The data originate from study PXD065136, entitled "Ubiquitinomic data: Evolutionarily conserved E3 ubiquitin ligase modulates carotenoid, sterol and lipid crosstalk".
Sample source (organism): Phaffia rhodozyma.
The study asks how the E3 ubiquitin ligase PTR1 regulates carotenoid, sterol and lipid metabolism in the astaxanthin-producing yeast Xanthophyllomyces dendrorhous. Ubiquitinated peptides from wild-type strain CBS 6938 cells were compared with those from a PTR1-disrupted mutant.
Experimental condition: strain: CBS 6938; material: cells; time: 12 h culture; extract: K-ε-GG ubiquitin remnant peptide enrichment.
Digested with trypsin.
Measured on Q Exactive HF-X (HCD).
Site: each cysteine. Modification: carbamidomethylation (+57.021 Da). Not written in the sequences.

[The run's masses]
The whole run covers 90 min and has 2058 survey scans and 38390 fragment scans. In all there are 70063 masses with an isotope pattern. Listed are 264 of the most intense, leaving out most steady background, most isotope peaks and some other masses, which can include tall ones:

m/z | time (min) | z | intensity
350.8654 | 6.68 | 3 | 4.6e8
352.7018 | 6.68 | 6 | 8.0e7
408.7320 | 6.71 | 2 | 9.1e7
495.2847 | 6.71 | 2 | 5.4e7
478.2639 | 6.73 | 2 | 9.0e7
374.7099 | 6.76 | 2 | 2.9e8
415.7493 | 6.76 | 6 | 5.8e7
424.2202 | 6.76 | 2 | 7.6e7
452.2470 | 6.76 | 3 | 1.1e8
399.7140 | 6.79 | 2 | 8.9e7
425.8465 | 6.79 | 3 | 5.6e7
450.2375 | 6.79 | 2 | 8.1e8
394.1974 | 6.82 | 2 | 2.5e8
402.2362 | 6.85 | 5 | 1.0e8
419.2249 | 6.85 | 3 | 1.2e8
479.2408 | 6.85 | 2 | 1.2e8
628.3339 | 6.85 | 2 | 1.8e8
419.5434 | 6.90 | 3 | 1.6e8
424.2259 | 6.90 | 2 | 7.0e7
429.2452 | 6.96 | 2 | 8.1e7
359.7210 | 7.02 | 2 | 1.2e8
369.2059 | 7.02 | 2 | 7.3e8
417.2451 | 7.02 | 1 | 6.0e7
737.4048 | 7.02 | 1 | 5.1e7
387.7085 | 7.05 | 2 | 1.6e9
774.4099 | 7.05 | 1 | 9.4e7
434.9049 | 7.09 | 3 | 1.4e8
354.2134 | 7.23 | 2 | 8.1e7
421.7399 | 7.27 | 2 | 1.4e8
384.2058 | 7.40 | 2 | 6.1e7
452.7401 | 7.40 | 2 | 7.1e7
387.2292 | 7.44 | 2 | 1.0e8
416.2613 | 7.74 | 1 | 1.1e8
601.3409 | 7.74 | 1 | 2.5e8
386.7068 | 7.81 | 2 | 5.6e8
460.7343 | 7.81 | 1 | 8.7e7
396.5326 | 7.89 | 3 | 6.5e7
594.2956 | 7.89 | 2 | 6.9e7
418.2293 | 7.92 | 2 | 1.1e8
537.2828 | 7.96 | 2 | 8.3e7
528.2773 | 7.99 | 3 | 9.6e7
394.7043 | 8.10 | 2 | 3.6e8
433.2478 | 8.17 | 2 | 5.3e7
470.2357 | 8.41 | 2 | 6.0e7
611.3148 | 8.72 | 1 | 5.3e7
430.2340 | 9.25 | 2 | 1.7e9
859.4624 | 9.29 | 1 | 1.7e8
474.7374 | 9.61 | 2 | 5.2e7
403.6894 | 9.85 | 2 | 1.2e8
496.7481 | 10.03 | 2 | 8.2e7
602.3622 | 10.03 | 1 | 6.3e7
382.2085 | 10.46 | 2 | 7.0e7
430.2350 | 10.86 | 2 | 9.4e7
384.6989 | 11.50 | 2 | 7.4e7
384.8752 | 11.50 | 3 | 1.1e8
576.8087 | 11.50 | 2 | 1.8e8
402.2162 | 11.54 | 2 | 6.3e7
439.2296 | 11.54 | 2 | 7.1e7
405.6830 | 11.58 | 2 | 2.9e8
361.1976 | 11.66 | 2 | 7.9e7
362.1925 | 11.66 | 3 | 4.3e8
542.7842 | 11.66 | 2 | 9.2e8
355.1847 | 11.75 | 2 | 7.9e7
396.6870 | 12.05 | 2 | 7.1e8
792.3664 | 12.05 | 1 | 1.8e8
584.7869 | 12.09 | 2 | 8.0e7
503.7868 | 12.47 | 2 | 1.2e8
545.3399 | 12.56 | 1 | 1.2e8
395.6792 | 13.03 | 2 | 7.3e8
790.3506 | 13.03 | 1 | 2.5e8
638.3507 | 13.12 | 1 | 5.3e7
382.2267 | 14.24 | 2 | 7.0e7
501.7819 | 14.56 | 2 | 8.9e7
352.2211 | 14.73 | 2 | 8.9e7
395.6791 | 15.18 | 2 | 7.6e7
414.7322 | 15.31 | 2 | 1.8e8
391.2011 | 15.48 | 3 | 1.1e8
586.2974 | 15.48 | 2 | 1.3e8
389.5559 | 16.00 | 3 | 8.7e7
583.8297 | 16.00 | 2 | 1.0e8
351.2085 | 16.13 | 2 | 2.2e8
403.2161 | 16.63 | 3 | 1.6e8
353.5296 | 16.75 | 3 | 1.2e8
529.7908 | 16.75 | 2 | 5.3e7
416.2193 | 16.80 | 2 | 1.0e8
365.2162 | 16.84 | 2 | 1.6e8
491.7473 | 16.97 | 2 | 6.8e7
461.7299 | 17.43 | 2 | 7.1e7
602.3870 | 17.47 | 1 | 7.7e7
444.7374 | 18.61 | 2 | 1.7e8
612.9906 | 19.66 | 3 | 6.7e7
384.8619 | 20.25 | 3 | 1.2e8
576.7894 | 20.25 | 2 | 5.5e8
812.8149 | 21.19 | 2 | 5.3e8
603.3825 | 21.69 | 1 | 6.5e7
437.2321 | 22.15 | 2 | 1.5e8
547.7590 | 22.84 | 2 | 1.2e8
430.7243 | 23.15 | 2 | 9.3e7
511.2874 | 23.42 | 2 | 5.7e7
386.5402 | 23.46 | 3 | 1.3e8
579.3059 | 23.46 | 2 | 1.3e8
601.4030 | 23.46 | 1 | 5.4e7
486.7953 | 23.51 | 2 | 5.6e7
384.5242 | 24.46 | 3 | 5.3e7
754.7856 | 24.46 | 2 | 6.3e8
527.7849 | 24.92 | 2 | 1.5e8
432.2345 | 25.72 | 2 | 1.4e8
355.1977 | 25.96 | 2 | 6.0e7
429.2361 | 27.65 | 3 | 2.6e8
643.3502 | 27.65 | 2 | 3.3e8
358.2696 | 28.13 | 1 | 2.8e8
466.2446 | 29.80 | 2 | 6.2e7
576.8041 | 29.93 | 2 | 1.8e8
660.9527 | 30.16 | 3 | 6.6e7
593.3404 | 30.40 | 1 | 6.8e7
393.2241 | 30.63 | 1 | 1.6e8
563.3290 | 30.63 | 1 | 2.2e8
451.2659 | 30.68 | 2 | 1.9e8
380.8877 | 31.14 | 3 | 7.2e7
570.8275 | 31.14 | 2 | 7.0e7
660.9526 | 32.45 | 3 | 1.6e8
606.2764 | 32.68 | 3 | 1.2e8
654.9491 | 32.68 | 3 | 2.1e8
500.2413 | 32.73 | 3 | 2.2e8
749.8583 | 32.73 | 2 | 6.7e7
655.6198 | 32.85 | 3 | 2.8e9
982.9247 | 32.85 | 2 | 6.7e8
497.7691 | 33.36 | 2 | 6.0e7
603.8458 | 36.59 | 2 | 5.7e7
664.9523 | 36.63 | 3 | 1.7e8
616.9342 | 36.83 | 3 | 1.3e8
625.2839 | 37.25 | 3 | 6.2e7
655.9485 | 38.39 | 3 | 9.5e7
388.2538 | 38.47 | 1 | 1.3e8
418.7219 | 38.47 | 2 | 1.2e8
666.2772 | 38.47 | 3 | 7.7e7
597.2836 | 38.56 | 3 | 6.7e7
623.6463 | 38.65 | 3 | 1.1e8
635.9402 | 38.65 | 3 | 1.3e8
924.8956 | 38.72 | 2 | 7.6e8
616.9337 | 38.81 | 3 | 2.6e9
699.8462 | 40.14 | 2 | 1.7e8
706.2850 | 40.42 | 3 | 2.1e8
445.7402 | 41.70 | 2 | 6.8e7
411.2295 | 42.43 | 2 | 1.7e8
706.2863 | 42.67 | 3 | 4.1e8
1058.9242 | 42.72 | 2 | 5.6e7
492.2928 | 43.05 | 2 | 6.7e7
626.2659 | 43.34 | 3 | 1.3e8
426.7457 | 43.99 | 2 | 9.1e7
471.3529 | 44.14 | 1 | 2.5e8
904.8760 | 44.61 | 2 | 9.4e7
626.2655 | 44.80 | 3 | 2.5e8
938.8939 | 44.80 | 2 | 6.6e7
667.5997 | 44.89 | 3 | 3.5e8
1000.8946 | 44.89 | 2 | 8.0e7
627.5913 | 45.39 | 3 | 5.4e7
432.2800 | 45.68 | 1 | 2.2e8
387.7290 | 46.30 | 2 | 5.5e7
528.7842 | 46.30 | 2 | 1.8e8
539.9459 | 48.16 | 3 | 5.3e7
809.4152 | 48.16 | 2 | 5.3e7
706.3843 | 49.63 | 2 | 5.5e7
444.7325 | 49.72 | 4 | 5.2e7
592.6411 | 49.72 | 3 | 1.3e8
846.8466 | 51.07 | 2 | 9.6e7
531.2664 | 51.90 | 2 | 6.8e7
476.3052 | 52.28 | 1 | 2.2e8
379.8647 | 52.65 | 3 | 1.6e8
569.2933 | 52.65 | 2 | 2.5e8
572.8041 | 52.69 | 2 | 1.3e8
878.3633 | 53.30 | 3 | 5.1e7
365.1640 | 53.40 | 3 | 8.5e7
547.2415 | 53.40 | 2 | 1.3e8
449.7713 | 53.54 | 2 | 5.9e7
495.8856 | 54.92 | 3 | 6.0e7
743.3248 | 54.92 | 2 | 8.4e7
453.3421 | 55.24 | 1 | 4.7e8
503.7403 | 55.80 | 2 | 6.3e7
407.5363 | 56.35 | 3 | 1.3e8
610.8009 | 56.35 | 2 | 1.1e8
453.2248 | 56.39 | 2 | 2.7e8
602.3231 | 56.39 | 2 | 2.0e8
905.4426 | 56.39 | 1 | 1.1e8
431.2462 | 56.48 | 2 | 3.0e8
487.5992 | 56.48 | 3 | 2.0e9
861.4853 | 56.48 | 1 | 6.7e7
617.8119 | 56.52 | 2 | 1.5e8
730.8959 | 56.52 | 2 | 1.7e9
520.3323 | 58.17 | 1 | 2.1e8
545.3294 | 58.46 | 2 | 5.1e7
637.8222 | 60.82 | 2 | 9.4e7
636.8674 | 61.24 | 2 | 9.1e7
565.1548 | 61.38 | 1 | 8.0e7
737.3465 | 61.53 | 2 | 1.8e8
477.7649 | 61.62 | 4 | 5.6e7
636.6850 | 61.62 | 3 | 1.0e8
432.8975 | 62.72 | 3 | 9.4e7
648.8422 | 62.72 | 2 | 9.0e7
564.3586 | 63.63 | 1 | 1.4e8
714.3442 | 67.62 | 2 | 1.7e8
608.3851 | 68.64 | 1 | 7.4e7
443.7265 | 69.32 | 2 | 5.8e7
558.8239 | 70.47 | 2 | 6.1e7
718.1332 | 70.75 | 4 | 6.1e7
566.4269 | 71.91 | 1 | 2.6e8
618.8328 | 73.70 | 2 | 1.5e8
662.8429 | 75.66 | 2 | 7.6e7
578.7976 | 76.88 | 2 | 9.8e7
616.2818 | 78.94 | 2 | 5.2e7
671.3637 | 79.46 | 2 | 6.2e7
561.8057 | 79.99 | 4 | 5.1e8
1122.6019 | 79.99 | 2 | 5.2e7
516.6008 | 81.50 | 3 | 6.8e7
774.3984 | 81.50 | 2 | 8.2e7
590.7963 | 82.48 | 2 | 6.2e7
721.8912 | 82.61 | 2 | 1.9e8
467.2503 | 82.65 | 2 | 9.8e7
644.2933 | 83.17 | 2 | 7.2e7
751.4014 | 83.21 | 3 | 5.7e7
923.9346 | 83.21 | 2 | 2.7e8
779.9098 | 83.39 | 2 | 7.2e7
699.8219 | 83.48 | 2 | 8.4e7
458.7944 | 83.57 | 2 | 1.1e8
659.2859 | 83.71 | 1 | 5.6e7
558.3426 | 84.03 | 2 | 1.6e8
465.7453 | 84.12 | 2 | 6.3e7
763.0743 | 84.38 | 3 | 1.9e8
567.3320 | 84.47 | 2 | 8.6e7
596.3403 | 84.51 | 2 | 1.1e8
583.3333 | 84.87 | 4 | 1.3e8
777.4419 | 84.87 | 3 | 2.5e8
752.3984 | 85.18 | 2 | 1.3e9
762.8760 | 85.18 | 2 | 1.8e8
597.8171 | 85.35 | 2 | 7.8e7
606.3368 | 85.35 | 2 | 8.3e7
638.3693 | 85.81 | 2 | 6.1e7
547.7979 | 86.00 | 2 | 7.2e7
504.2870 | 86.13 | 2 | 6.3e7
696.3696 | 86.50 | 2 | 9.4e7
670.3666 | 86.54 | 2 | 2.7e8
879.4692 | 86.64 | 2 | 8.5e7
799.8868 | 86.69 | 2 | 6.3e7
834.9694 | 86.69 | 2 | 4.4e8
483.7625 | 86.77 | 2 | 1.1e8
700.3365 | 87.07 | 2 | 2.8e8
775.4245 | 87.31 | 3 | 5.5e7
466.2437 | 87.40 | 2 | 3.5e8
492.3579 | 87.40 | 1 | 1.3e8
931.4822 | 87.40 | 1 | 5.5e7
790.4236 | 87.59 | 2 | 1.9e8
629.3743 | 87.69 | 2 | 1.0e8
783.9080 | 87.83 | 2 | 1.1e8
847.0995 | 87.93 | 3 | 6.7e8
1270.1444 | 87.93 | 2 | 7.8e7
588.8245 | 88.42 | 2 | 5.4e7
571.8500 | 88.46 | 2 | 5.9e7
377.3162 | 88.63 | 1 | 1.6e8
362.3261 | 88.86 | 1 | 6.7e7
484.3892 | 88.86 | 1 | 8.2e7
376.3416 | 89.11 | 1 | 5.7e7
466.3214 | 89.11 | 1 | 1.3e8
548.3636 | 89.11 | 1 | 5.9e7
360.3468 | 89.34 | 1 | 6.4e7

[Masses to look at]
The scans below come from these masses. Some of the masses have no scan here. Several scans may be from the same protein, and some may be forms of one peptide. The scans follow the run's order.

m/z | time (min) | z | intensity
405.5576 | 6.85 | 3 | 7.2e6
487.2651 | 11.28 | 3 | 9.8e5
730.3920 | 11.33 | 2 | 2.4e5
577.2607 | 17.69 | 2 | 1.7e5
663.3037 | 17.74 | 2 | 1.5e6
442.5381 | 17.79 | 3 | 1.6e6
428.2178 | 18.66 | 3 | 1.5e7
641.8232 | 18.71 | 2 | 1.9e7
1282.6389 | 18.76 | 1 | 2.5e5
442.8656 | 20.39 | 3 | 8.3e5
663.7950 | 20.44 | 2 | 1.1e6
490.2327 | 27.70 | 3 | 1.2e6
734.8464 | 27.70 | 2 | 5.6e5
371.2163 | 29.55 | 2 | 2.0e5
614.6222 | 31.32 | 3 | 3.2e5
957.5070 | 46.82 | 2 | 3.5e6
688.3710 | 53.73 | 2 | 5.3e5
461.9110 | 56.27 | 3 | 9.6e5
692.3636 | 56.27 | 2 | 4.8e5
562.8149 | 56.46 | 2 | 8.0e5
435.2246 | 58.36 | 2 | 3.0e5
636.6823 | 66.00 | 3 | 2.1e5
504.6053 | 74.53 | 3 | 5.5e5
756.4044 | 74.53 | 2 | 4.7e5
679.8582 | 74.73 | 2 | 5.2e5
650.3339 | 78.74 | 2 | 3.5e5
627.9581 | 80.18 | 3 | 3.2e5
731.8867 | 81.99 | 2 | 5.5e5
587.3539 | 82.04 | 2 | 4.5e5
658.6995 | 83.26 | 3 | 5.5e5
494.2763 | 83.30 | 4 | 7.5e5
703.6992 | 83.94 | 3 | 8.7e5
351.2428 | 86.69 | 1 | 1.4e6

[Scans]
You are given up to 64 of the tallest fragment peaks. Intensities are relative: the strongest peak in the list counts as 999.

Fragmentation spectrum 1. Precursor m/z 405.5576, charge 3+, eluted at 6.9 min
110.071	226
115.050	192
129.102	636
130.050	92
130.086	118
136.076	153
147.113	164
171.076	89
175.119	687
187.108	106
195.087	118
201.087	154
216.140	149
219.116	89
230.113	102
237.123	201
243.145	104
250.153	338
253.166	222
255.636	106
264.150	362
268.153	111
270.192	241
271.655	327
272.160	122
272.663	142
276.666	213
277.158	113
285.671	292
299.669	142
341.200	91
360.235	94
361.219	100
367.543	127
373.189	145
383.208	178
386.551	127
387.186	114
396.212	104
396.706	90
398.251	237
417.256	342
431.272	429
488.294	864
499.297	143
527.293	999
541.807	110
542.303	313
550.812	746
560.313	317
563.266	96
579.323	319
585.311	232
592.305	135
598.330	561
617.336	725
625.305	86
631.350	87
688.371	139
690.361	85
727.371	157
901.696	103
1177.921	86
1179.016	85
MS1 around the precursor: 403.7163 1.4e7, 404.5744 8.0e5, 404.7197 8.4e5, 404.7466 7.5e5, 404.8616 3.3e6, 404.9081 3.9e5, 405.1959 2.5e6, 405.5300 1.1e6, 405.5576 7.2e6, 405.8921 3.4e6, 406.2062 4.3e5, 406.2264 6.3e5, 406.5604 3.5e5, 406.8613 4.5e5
Best hit: LRQEAEAK[+114.0429]R
Confidence: 99%
Peaks accounted for:
175.12	y1+
253.17	b2-NH3+
255.64	b4-NH3++
264.15	b4++
270.19	b2+
299.67	b5++
398.25	b3+
417.26	y2+
488.29	y3+
499.30	a4+
527.29	b4+
598.33	b5+
617.34	y4+
688.37	y5+
727.37	b6+

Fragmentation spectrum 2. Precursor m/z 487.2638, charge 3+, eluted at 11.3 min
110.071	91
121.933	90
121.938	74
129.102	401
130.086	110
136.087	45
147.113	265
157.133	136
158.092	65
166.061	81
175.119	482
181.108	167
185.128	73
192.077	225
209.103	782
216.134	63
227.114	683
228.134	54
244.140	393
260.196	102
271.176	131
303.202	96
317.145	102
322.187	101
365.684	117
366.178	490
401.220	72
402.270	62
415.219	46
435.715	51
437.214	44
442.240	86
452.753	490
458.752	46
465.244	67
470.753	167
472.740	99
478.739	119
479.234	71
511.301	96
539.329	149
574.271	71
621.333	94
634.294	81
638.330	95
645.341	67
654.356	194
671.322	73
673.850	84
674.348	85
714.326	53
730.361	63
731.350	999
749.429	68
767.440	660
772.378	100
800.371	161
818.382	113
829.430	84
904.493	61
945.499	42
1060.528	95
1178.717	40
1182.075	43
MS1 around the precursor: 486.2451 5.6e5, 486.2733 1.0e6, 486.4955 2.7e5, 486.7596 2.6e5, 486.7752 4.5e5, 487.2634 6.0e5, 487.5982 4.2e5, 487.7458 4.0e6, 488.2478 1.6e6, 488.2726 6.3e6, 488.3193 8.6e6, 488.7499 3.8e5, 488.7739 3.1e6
Best hit: LASKDDEAK[+114.0429]QIK
Confidence: 90%
Peaks accounted for:
129.10	y1-H2O+
130.09	y1-NH3+
147.11	y1+
157.13	a2+
185.13	b2+
260.20	y2+
638.33	y10++
673.85	y11++
674.35	y11++ isotope
945.50	y7+
1060.53	y8+
Probably mixed in: SRPGLCER, 2+, precursor 487.75. Ions: y1+ 175.12, b2+ 244.14, b5+ 511.30, y5+ 634.29, y6+ 731.35, b7+ 800.37

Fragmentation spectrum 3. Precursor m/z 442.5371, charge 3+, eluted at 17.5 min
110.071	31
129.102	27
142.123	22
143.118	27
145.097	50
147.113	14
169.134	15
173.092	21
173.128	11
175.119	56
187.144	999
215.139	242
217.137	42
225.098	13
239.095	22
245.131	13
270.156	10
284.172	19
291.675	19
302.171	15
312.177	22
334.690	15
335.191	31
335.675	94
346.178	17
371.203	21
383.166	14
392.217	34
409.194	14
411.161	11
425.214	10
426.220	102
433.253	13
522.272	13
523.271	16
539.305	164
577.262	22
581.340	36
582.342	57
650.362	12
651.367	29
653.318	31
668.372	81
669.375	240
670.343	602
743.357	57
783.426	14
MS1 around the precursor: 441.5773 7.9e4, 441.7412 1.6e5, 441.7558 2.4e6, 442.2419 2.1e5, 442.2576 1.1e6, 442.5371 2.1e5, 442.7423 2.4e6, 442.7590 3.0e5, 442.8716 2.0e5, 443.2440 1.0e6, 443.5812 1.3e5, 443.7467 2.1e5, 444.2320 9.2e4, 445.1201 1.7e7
Best hit: TASADHPNGNWR
Confidence: 90%
Peaks accounted for:
110.07	imm H
145.10	a2+
173.09	b2+
175.12	y1+
577.26	y10++
743.36	y6+
Probably mixed in: TISPLSHK, 2+, precursor 441.76. Ions: y1+ 147.11, b2+ 215.14, y2+ 284.17, b3+ 302.17, y3+ 371.20, y5+ 581.34, y6+ 668.37

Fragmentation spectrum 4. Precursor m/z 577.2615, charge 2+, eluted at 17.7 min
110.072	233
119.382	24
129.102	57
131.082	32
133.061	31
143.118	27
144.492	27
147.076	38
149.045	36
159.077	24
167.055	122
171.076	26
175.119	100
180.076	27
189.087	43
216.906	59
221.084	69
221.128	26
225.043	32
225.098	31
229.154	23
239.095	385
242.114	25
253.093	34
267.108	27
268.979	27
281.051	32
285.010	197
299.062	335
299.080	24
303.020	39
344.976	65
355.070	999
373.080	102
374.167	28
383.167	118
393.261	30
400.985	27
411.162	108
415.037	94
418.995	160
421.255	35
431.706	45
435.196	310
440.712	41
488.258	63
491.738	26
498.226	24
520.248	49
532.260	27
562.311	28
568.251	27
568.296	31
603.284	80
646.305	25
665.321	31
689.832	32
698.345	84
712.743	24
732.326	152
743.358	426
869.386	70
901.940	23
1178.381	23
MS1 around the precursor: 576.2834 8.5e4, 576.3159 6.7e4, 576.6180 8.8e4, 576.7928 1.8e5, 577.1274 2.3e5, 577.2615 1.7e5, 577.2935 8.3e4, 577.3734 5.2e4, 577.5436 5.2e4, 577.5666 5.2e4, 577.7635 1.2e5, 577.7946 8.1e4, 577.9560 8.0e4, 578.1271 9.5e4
Best hit: SADHPNGNWR
Confidence: 99%
Peaks accounted for:
110.07	imm H
131.08	a2+
159.08	b2+
175.12	y1+
383.17	a4+
411.16	b4+
440.71	y7++
498.23	y8++
532.26	y4+
568.25	precursor-H2O++
646.31	y5+
743.36	y6+

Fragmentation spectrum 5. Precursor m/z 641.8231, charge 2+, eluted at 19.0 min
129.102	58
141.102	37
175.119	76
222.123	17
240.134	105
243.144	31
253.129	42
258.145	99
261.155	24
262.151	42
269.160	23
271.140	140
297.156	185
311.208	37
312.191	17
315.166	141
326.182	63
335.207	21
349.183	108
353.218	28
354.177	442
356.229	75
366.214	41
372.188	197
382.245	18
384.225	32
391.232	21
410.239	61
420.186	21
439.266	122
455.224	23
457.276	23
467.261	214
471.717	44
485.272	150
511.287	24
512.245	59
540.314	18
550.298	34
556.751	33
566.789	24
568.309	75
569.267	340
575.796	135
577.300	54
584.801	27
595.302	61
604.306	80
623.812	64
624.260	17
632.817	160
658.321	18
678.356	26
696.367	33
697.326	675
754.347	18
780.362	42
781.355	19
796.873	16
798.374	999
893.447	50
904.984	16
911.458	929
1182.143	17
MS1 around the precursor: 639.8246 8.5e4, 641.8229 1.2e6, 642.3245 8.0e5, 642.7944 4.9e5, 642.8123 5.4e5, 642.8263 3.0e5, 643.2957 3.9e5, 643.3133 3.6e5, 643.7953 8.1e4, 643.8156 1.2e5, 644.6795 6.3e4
Best hit: EK[+114.0429]LTGAGYSSR
Confidence: 99%
Peaks accounted for:
175.12	y1+
262.15	y2+
349.18	y3+
354.18	b2-H2O+
356.23	internal K[+114.0429]L
372.19	b2+
457.28	a3+
467.26	b3-H2O+
485.27	b3+
512.25	y4+
568.31	b4-H2O+
569.27	y5+
577.30	y10++
632.82	precursor-H2O++
696.37	b6-H2O+
697.33	y7+
780.36	y8-H2O+
781.36	y8-NH3+
798.37	y8+
893.45	y9-H2O+
911.46	y9+

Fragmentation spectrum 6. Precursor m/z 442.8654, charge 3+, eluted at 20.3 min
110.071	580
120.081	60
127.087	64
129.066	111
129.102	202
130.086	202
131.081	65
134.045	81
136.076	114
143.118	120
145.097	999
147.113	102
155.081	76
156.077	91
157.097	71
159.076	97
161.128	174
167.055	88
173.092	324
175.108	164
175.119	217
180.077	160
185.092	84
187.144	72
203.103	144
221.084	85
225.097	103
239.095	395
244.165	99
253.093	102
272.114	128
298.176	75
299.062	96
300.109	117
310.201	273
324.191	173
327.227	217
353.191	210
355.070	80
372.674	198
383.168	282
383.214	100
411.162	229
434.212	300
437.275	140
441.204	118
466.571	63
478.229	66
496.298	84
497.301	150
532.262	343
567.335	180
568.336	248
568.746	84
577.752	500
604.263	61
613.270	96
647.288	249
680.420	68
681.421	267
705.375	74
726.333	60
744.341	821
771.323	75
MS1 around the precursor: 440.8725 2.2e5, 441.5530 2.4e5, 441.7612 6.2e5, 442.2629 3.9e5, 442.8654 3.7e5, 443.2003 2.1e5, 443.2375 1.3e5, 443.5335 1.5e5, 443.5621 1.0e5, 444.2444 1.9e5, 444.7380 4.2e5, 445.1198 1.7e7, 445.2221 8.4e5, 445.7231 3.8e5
Compared with scan 3, this peptide measures about 0.98 Da heavier. Recurring here: that scan's b2+ and y1+. Moved by the same mass, divided by the ion's charge: scan 3's y6+ to 744.34, y10++ to 577.75.
Best hit: TASADHPN[+0.9840]GNWR
Confidence: 99%
Peaks accounted for:
110.07	imm H
131.08	internal AS-CO
145.10	a2+
155.08	b2-H2O+
159.08	internal AS
173.09	b2+
175.12	y1+
225.10	internal DH-CO
253.09	internal DH
372.67	y6++
411.16	internal SADH
441.20	y7++
532.26	y4+
568.75	y10-H2O++
577.75	y10++
604.26	y11-H2O++
613.27	y11++
647.29	y5+
744.34	y6+

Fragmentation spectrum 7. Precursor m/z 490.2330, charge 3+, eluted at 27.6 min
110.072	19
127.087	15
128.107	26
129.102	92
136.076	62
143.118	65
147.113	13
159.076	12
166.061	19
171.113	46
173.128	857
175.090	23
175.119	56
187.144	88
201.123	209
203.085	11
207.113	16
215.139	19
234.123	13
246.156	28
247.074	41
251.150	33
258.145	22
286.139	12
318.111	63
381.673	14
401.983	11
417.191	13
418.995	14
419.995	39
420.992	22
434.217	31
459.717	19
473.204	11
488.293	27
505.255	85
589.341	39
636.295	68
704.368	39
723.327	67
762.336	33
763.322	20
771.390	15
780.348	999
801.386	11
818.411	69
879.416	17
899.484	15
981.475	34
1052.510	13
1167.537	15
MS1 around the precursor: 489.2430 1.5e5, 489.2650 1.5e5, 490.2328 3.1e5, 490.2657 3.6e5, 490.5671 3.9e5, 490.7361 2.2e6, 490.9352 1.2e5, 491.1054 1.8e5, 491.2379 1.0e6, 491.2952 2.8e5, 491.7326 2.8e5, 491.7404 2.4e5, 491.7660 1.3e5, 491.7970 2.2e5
Best hit: VAMDAYNDTK[+114.0429]AR
Confidence: 90%
Peaks accounted for:
136.08	imm Y
143.12	a2+
171.11	b2+
175.12	y1+
246.16	y2+
488.29	y3+
589.34	y4+
704.37	y5+
801.39	y6-NH3+
818.41	y6+
981.48	y7+
1052.51	y8+
1167.54	y9+

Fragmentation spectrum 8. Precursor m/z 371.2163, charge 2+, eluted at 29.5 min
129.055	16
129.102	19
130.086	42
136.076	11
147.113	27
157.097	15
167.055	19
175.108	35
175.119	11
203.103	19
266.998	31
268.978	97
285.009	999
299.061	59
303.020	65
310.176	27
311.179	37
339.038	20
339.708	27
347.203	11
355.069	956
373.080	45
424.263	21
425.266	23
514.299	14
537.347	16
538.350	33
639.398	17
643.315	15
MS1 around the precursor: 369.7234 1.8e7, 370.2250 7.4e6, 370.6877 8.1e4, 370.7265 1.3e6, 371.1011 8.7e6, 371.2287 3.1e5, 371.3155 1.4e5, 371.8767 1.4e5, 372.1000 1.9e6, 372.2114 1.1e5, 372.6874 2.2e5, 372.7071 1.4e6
Best hit: VQPVGNK
Confidence: 50%
Other contenders: none of these 50%
Peaks accounted for:
129.10	y1-H2O+
130.09	y1-NH3+
147.11	y1+
424.26	b4+
514.30	y5+

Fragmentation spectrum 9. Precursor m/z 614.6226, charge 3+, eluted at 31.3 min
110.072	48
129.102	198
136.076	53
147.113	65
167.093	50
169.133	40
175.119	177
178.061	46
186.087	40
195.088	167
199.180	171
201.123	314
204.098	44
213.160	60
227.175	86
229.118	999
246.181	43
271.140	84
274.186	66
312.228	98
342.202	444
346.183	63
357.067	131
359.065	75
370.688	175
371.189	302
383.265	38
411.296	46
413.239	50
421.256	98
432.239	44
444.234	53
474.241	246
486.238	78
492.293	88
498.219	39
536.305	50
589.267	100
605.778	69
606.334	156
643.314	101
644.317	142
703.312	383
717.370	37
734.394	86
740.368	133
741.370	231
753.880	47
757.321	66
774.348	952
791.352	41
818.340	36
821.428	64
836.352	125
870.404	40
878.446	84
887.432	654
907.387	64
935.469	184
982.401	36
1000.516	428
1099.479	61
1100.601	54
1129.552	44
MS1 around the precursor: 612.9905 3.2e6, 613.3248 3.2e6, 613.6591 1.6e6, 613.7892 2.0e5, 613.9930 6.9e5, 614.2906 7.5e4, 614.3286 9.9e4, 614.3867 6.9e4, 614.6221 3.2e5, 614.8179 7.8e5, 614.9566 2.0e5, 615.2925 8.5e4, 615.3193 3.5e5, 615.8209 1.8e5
Best hit: GHPVEGDSGAGGSQNAFVR
Confidence: 99%
Peaks accounted for:
110.07	imm H
167.09	a2+
175.12	y1+
195.09	b2+
274.19	y2+
421.26	y3+
492.29	y4+
606.33	y5+
717.37	y6-NH3+
734.39	y6+
818.34	b9-H2O+
821.43	y7+
836.35	b9+
878.45	y8+
907.39	b10+
935.47	y9+
Probably mixed in: VEIIANDQGNR, 2+, precursor 614.82. Ions: b2+ 229.12, b3+ 342.20, y3+ 346.18, y4+ 474.24, y5+ 589.27, y6+ 703.31, y7+ 774.35, y8+ 887.43, y9+ 1000.52, y10+ 1129.55

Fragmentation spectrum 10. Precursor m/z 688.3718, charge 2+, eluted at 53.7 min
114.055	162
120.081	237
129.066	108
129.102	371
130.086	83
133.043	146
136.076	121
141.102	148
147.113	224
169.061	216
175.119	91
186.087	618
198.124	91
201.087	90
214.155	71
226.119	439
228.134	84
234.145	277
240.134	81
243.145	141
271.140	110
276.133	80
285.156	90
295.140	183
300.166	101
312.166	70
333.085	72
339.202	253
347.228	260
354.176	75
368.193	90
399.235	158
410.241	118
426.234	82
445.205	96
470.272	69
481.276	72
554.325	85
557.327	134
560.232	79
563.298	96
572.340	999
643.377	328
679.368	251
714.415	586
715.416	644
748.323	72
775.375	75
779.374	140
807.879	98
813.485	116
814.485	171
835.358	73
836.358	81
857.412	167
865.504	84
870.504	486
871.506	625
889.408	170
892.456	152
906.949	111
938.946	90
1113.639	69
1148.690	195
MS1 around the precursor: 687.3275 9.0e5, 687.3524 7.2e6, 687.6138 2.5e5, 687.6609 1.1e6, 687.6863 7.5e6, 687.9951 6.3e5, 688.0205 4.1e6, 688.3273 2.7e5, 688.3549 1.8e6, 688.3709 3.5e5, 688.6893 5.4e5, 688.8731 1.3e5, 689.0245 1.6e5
Best hit: QIK[+114.0429]LTDAVMSR
Confidence: 90%
Peaks accounted for:
175.12	y1+
214.16	a2+
563.30	y5+
679.37	precursor-H2O++
779.37	y7+
892.46	y8+

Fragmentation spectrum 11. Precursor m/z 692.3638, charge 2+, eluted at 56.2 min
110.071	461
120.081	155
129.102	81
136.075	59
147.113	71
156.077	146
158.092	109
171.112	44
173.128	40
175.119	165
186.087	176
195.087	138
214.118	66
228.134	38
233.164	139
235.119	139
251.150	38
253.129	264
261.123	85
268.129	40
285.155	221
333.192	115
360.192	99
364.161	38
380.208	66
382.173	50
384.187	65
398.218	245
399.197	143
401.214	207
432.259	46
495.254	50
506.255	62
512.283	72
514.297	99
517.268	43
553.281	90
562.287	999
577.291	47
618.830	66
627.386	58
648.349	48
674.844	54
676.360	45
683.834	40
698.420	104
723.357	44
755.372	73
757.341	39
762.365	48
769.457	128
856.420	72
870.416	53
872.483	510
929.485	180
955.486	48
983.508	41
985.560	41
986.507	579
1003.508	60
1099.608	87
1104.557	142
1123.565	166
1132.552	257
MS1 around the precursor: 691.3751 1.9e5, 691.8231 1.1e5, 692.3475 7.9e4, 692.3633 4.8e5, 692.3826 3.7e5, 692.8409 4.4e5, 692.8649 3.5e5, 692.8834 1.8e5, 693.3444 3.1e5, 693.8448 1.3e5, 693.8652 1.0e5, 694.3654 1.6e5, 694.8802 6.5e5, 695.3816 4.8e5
Best hit: FIHGCAALLPER
Confidence: 99%
Peaks accounted for:
110.07	imm H
120.08	imm F
158.09	y1-NH3+
175.12	y1+
195.09	internal HG
233.16	a2+
251.15	internal IH
380.21	b3-H2O+
384.19	y3-NH3+
398.22	b3+
401.21	y3+
514.30	y4+
553.28	y10-H2O++
562.29	y10++
618.83	y11++
627.39	y5+
698.42	y6+
757.34	b7+
769.46	y7+
929.49	y8+
983.51	b9+
986.51	y9+
1123.57	y10+

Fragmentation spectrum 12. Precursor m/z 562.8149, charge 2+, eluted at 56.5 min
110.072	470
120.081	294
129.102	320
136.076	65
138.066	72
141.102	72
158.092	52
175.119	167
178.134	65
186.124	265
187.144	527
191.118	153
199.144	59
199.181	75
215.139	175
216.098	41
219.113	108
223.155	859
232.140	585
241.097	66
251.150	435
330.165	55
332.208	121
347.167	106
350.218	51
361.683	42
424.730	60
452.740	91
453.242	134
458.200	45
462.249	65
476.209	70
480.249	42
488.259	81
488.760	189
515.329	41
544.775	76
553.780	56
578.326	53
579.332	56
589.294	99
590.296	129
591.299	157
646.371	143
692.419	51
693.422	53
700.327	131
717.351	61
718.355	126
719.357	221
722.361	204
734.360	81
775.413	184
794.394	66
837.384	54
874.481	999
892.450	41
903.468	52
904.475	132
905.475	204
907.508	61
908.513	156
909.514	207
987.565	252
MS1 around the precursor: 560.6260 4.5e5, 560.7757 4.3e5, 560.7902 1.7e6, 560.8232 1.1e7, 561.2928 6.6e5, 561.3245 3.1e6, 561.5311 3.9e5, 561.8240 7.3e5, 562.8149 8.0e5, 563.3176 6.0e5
Best hit: HIVEMLINR
Confidence: 99%
Peaks accounted for:
110.07	imm H
158.09	y1-NH3+
175.12	y1+
223.16	a2+
251.15	b2+
332.21	b3-H2O+
350.22	b3+
515.33	y4+
646.37	y5+
775.41	y6+
874.48	y7+
987.57	y8+

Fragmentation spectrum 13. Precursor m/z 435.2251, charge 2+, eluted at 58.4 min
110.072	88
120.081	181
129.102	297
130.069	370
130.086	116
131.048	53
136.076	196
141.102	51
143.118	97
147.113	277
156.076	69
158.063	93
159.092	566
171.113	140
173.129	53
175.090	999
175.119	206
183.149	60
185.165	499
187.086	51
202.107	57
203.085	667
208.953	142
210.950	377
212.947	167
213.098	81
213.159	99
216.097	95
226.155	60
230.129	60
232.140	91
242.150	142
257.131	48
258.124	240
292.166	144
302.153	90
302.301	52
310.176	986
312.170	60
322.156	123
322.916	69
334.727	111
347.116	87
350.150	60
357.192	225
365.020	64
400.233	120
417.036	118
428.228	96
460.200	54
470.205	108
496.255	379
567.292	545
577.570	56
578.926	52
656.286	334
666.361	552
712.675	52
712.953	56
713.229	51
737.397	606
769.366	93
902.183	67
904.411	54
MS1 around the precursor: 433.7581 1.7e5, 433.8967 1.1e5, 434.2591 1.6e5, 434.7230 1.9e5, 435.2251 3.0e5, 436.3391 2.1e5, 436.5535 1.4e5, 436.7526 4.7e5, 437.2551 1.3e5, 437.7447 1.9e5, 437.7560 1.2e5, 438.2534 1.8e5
Best hit: MAVAWYK with an M+1 precursor
Confidence: 99%
Peaks accounted for:
129.10	y1-H2O+
130.09	y1-NH3+
136.08	imm Y
143.12	internal AV-CO
147.11	y1+
159.09	imm W
171.11	internal AV
175.09	a2+
203.09	b2+
230.13	internal AW-CO
242.15	internal AVA
258.12	internal AW
292.17	y2-H2O+
302.15	b3+
310.18	y2+
322.16	internal WY-CO
350.15	internal WY
357.19	internal VAW
428.23	internal AVAW
496.26	y3+
567.29	y4+
666.36	y5+
737.40	y6+

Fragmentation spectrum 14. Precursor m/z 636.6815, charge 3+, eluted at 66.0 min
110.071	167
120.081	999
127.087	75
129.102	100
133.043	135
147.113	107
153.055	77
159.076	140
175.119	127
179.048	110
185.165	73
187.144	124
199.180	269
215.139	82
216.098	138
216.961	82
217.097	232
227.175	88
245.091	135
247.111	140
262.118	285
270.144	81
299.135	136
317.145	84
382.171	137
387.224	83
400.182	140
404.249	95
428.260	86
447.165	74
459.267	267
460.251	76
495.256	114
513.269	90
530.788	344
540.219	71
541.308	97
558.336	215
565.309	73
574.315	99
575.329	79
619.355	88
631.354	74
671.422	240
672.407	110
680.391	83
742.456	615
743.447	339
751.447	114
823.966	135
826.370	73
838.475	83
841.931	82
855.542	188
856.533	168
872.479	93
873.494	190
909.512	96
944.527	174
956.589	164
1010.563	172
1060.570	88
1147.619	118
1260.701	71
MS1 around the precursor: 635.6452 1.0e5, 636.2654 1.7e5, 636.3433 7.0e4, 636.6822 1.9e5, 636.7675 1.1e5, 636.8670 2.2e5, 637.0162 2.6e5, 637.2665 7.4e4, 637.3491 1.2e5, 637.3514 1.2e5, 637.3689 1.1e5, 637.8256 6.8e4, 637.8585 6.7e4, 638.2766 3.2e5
Best hit: FNTSVVIHTASPIHGLSK
Confidence: 99%
Peaks accounted for:
110.07	imm H
120.08	imm F
129.10	y1-H2O+
147.11	y1+
245.09	b2-NH3+
262.12	b2+
387.22	y4-NH3+
404.25	y4+
541.31	y5+
565.31	y11-H2O++
574.32	y11++
680.39	y13++
751.45	y7+
823.97	y16++
838.48	y8+
909.51	y9+
1010.56	y10+
1147.62	y11+
1260.70	y12+

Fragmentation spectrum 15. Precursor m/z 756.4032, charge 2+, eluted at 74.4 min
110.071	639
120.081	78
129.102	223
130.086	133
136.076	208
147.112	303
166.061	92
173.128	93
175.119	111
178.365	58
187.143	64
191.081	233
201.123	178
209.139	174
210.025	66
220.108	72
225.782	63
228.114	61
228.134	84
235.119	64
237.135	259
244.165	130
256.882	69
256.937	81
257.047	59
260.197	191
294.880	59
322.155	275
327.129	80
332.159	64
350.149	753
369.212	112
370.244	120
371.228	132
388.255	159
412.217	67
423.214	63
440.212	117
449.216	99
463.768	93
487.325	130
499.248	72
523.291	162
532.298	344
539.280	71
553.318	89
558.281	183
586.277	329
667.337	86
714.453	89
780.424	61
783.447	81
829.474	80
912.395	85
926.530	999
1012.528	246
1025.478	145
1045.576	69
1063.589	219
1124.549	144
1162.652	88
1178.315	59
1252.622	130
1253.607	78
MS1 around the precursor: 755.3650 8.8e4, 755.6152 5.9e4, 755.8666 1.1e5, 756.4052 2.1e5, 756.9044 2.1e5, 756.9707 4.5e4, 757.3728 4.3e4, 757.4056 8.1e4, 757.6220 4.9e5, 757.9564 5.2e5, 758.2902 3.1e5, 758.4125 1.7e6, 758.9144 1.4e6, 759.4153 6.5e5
Best hit: YWVHPDNIVQLK
Confidence: 99%
Peaks accounted for:
110.07	imm H
129.10	y1-H2O+
130.09	y1-NH3+
136.08	imm Y
147.11	y1+
209.14	internal VH-CO
228.13	internal NI
235.12	internal HP
237.14	internal VH
260.20	y2+
322.16	a2+
327.13	internal PDN
350.15	b2+
370.24	y3-H2O+
371.23	y3-NH3+
388.26	y3+
423.21	internal WVH
440.21	internal PDNI
449.22	b3+
463.77	y8++
487.33	y4+
523.29	y9-H2O++
532.30	y9++
539.28	internal PDNIV
558.28	a4+
586.28	b4+
667.34	internal PDNIVQ
714.45	y6+
829.47	y7+
912.40	b7+
926.53	y8+
1025.48	b8+
1045.58	y9-H2O+
1063.59	y9+
1124.55	b9+
1162.65	y10+
1252.62	b10+

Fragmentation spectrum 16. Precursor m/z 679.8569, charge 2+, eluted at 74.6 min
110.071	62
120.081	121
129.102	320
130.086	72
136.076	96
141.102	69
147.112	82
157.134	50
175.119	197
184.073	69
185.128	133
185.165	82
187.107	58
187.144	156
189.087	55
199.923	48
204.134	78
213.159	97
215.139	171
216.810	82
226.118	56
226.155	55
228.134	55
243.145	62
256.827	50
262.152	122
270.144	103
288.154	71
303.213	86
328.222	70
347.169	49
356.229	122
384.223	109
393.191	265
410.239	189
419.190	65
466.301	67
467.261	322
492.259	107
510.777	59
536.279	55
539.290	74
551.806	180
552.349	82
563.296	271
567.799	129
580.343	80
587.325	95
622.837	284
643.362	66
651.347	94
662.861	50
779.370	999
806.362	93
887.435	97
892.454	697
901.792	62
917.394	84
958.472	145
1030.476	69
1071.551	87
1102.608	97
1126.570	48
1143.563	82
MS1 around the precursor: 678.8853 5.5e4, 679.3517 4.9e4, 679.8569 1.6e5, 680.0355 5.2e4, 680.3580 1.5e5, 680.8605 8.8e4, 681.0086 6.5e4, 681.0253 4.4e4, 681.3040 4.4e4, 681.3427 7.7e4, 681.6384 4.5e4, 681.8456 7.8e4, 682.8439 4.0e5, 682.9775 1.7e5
Against scan 10, the neutral mass is about 17.03 Da lighter. The peaks in common include that scan's y1+, y5+, y7+ and y8+.
Best hit: [-17.0265]-QIK[+114.0429]LTDAVMSR
Confidence: 99%
Peaks accounted for:
175.12	y1+
262.15	y2+
393.19	y3+
467.26	b3+
492.26	y4+
552.35	a4+
563.30	y5+
567.80	y9++
580.34	b4+
779.37	y7+
892.45	y8+

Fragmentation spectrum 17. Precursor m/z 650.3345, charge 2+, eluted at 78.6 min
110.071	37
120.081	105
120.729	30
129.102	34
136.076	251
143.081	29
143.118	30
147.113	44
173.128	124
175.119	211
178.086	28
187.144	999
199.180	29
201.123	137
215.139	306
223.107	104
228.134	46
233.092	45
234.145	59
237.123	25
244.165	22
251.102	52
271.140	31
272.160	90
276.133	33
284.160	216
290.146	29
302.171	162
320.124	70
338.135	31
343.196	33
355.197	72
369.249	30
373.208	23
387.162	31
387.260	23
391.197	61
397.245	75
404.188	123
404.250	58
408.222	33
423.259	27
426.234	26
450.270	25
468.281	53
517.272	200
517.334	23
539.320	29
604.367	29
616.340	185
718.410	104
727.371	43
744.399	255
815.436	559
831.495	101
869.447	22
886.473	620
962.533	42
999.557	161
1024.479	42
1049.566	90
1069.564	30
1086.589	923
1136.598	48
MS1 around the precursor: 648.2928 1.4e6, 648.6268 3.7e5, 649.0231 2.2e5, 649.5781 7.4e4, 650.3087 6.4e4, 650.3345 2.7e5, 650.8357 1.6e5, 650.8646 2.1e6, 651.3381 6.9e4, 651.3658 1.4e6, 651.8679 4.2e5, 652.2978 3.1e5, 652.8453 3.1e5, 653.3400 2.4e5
Best hit: YSSMLNSLGISK
Confidence: 99%
Peaks accounted for:
129.10	y1-H2O+
136.08	imm Y
147.11	y1+
223.11	a2+
233.09	b2-H2O+
234.15	y2+
251.10	b2+
320.12	b3-H2O+
338.14	b3+
404.25	y4+
517.33	y5+
604.37	y6+
718.41	y7+
831.50	y8+
962.53	y9+
1049.57	y10+
1136.60	y11+
Probably mixed in: TISLAAQVLNDR, 2+, precursor 650.86. Ions: y1+ 175.12, b2+ 215.14, y2+ 290.15, b3+ 302.17, y3+ 404.19, y4+ 517.27, y5+ 616.34, y6+ 744.40, y7+ 815.44, y8+ 886.47, y9+ 999.56, y10+ 1086.59

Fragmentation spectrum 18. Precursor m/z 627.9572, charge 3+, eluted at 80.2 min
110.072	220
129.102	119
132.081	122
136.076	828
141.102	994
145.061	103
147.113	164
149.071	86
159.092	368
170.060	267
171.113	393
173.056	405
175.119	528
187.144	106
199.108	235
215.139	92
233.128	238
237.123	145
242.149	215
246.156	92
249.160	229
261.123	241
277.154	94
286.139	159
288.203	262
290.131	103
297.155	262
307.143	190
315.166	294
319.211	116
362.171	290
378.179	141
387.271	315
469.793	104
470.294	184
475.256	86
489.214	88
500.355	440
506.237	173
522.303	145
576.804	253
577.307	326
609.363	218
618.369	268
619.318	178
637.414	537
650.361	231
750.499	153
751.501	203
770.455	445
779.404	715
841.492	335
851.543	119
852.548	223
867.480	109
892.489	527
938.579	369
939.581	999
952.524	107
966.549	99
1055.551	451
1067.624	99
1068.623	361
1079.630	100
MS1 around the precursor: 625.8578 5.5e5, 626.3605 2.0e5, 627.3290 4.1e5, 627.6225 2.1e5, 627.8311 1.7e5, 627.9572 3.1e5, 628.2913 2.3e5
Best hit: WMVSHGWNTYIQACK with an M+1 precursor
Confidence: 80%
Other contenders: none of these 20%
Peaks accounted for:
110.07	imm H
129.10	y1-H2O+
136.08	imm Y
147.11	y1+
159.09	imm W
290.13	a2+
307.14	y2+
378.18	y3+
489.21	y4-NH3+
506.24	y4+
619.32	y5+

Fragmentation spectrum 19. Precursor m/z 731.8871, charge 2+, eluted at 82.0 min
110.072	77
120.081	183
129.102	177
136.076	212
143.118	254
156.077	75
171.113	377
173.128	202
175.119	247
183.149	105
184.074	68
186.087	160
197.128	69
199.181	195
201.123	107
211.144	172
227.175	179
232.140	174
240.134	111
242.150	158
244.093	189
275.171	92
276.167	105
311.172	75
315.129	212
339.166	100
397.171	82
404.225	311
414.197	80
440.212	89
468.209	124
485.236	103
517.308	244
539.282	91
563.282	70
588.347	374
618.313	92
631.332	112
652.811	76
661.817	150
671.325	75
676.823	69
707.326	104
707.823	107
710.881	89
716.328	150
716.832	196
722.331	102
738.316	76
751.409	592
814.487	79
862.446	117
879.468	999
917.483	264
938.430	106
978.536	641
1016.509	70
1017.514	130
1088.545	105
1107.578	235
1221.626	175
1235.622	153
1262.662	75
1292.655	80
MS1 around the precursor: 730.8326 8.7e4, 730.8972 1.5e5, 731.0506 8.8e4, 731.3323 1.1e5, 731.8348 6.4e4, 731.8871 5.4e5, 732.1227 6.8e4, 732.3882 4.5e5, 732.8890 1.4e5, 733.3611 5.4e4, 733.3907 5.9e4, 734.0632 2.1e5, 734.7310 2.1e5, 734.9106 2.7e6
Best hit: GLANEVQYAIQTR
Confidence: 99%
Peaks accounted for:
136.08	imm Y
143.12	a2+
171.11	b2+
175.12	y1+
186.09	internal AN
242.15	b3+
244.09	internal NE
276.17	y2+
315.13	internal ANE
339.17	b4-NH3+
404.23	y3+
414.20	internal ANEV
468.21	b5-NH3+
485.24	b5+
517.31	y4+
588.35	y5+
751.41	y6+
862.45	y7-NH3+
879.47	y7+
978.54	y8+
1107.58	y9+
1221.63	y10+
1292.66	y11+

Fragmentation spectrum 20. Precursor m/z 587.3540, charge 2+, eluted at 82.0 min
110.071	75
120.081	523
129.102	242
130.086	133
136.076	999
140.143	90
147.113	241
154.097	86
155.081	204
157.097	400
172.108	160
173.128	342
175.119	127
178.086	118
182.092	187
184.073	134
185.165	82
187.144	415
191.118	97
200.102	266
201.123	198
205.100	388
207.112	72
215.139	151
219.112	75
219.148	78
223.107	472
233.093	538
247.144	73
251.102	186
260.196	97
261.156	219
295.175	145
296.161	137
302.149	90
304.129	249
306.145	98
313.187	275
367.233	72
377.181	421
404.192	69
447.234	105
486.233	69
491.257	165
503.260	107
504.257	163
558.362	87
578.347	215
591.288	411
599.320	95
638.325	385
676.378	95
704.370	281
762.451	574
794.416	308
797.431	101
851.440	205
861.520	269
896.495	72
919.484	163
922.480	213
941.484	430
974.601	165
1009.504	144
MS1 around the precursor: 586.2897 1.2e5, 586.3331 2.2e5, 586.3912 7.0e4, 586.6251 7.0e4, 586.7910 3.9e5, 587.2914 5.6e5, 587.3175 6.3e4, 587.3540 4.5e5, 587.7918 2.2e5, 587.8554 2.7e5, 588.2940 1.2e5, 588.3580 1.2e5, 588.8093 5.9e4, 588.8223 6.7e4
Best hit: QALVGFAQVIK
Confidence: 99%
Peaks accounted for:
120.08	imm F
129.10	y1-H2O+
130.09	y1-NH3+
147.11	y1+
172.11	a2+
182.09	b2-H2O+
200.10	b2+
260.20	y2+
295.18	b3-H2O+
296.16	b3-NH3+
313.19	b3+
404.19	internal GFAQ
558.36	y5+
578.35	precursor-H2O++
599.32	b6-NH3+
762.45	y7+
797.43	b8-H2O+
861.52	y8+
896.50	b9-H2O+
974.60	y9+
Probably mixed in: YSAFLSGWGGK, 2+, precursor 586.79. Ions: b2+ 251.10, y3+ 261.16, y4+ 447.23, y5+ 504.26, y6+ 591.29, y7+ 704.37, y8+ 851.44, y9+ 922.48, y10+ 1009.50

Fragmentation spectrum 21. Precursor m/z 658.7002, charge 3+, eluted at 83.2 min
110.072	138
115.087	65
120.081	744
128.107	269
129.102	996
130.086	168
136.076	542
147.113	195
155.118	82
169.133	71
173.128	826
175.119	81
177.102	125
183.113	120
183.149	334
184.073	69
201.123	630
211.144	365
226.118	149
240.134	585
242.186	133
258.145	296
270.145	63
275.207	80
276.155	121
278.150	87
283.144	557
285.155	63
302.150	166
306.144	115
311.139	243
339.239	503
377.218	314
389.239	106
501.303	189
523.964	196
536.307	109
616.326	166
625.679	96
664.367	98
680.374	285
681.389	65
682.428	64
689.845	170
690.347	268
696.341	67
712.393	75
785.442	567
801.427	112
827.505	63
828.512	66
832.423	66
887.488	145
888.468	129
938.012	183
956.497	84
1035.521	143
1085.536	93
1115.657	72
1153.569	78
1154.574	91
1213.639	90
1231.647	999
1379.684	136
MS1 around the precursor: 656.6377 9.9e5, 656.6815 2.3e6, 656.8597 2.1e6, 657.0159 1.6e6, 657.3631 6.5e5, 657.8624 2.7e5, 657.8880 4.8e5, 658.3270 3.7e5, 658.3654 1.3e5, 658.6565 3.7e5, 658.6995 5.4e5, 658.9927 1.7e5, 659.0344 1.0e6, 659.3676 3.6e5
Best hit: VTGFPLKPVFSHQFLEK
Confidence: 99%
Peaks accounted for:
110.07	imm H
120.08	imm F
129.10	y1-H2O+
130.09	y1-NH3+
147.11	y1+
173.13	a2+
183.11	b2-H2O+
183.15	internal PL-CO
201.12	b2+
211.14	internal PL
240.13	b3-H2O+
242.19	internal LK
258.15	b3+
276.16	y2+
302.15	internal GFP
306.14	internal TGF
339.24	internal PLK
389.24	y3+
536.31	y4+
616.33	y10++
625.68	y16+++
664.37	y5+
680.37	y11++
682.43	internal PLKPVF
696.34	internal PVFSHQ
785.44	y13++
801.43	y6+
887.49	y15++
938.01	y16++
1035.52	y8+
1213.64	y10-H2O+
1231.65	y10+

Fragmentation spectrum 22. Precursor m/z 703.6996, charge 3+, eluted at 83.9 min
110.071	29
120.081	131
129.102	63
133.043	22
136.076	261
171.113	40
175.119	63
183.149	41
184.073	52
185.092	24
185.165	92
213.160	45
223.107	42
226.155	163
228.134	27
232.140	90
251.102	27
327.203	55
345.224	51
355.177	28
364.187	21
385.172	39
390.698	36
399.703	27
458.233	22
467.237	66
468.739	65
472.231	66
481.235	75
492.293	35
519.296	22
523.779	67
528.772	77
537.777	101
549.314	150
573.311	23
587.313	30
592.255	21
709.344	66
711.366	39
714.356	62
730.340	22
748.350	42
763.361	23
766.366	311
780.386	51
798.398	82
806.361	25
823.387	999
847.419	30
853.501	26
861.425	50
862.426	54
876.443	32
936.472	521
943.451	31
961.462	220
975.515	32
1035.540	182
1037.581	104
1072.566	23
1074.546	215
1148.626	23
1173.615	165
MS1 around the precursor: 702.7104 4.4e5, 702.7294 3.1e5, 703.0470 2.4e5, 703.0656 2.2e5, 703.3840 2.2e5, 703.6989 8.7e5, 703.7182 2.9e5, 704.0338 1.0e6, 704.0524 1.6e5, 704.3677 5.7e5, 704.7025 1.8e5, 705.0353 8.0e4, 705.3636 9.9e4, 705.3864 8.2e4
Best hit: TPKPGTESYLVIGGCGFLGR
Confidence: 99%
Peaks accounted for:
120.08	imm F
133.04	imm C(cam)
136.08	imm Y
171.11	a2+
175.12	y1+
185.17	internal LV-CO
213.16	internal LV
223.11	internal SY-CO
226.16	internal PK
228.13	internal IGG
232.14	y2+
251.10	internal SY
327.20	b3+
345.22	y3+
355.18	y6++
364.19	internal SYL
385.17	internal PGTE
390.70	b8-H2O++
399.70	b8++
468.74	y9++
472.23	b9-H2O++
481.24	b9++
492.29	y4+
528.77	b10-H2O++
537.78	b10++
549.31	y5+
587.31	b11++
709.34	y6+
711.37	b7+
766.37	y7+
780.39	b8-H2O+
798.40	b8+
806.36	y8-NH3+
823.39	y8+
936.47	y9+
943.45	b9-H2O+
961.46	b9+
1035.54	y10+
1074.55	b10+
1148.63	y11+
1173.62	b11+

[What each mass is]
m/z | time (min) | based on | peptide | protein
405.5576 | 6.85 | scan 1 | LRQEAEAK[+114.0429]R | Vacuolar transporter chaperone complex subunit 4 (A0A0F7SEC0)
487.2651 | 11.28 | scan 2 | LASKDDEAK[+114.0429]QIK | Vacuolar transporter chaperone complex subunit 4 (A0A0F7SEC0)
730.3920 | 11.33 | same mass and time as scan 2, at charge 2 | LASKDDEAK[+114.0429]QIK | Vacuolar transporter chaperone complex subunit 4 (A0A0F7SEC0)
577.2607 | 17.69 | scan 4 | SADHPNGNWR | Vacuolar transporter chaperone complex subunit 4 (A0A0F7SEC0)
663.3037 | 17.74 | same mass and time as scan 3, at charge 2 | TASADHPNGNWR | Vacuolar transporter chaperone complex subunit 4 (A0A0F7SEC0)
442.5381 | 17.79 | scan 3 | TASADHPNGNWR | Vacuolar transporter chaperone complex subunit 4 (A0A0F7SEC0)
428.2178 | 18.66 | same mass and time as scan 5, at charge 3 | EK[+114.0429]LTGAGYSSR | Glycosyltransferase family 2 protein (A0A0F7SKN0)
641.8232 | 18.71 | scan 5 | EK[+114.0429]LTGAGYSSR | Glycosyltransferase family 2 protein (A0A0F7SKN0)
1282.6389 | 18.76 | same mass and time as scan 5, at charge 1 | EK[+114.0429]LTGAGYSSR | Glycosyltransferase family 2 protein (A0A0F7SKN0)
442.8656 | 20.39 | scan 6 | TASADHPN[+0.9840]GNWR | Vacuolar transporter chaperone complex subunit 4 (A0A0F7SEC0)
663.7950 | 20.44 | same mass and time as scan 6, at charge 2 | TASADHPN[+0.9840]GNWR | Vacuolar transporter chaperone complex subunit 4 (A0A0F7SEC0)
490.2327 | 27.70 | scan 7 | VAMDAYNDTK[+114.0429]AR | C-3 dehydrogenase (A0A0F7SF06)
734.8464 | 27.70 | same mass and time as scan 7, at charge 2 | VAMDAYNDTK[+114.0429]AR | C-3 dehydrogenase (A0A0F7SF06)
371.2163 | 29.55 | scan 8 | VQPVGNK (only a guess) | Glycosyltransferase family 2 protein (A0A0F7SKN0), if the peptide is right
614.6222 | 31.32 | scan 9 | GHPVEGDSGAGGSQNAFVR | Vacuolar transporter chaperone complex subunit 4 (A0A0F7SEC0)
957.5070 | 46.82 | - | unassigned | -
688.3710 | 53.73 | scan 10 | QIK[+114.0429]LTDAVMSR | Vacuolar transporter chaperone complex subunit 4 (A0A0F7SEC0)
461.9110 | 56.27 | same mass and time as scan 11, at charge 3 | FIHGCAALLPER | Vacuolar transporter chaperone complex subunit 4 (A0A0F7SEC0)
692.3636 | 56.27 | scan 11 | FIHGCAALLPER | Vacuolar transporter chaperone complex subunit 4 (A0A0F7SEC0)
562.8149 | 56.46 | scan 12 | HIVEMLINR | C-3 dehydrogenase (A0A0F7SF06)
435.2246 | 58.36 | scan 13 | MAVAWYK with an M+1 precursor | C-3 dehydrogenase (A0A0F7SF06)
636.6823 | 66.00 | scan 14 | FNTSVVIHTASPIHGLSK | C-3 dehydrogenase (A0A0F7SF06)
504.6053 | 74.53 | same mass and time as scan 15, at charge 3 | YWVHPDNIVQLK | Vacuolar transporter chaperone complex subunit 4 (A0A0F7SEC0)
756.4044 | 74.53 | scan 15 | YWVHPDNIVQLK | Vacuolar transporter chaperone complex subunit 4 (A0A0F7SEC0)
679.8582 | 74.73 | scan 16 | [-17.0265]-QIK[+114.0429]LTDAVMSR | Vacuolar transporter chaperone complex subunit 4 (A0A0F7SEC0)
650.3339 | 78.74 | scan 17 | YSSMLNSLGISK | Vacuolar transporter chaperone complex subunit 4 (A0A0F7SEC0)
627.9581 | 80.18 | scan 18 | WMVSHGWNTYIQACK with an M+1 precursor (uncertain) | Glycosyltransferase family 2 protein (A0A0F7SKN0), if the peptide is right
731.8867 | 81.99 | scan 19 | GLANEVQYAIQTR | Vacuolar transporter chaperone complex subunit 4 (A0A0F7SEC0)
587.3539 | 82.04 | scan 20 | QALVGFAQVIK | C-3 dehydrogenase (A0A0F7SF06)
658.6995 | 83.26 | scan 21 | VTGFPLKPVFSHQFLEK | Vacuolar transporter chaperone complex subunit 4 (A0A0F7SEC0)
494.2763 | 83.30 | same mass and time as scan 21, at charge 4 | VTGFPLKPVFSHQFLEK | Vacuolar transporter chaperone complex subunit 4 (A0A0F7SEC0)
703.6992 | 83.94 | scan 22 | TPKPGTESYLVIGGCGFLGR | C-3 dehydrogenase (A0A0F7SF06)
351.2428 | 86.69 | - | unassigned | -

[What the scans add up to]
- Scans 1, 2, 3, 4, 6, 9, 10, 11, 15, 16, 17, 19 and 21: 11 peptides of Vacuolar transporter chaperone complex subunit 4 (A0A0F7SEC0, Phaffia rhodozyma). These scans cover residues 186-202, 228-246, 251-262, 387-399, 444-455, 515-526, 602-621, 633-641 and 690-701 of its 857 residues.
- Scans 7, 12, 13, 14, 20 and 22: 6 peptides of C-3 dehydrogenase (A0A0F7SF06, Phaffia rhodozyma). These scans cover residues 2-30, 69-86, 140-151, 182-192 and 417-423 of its 435 residues.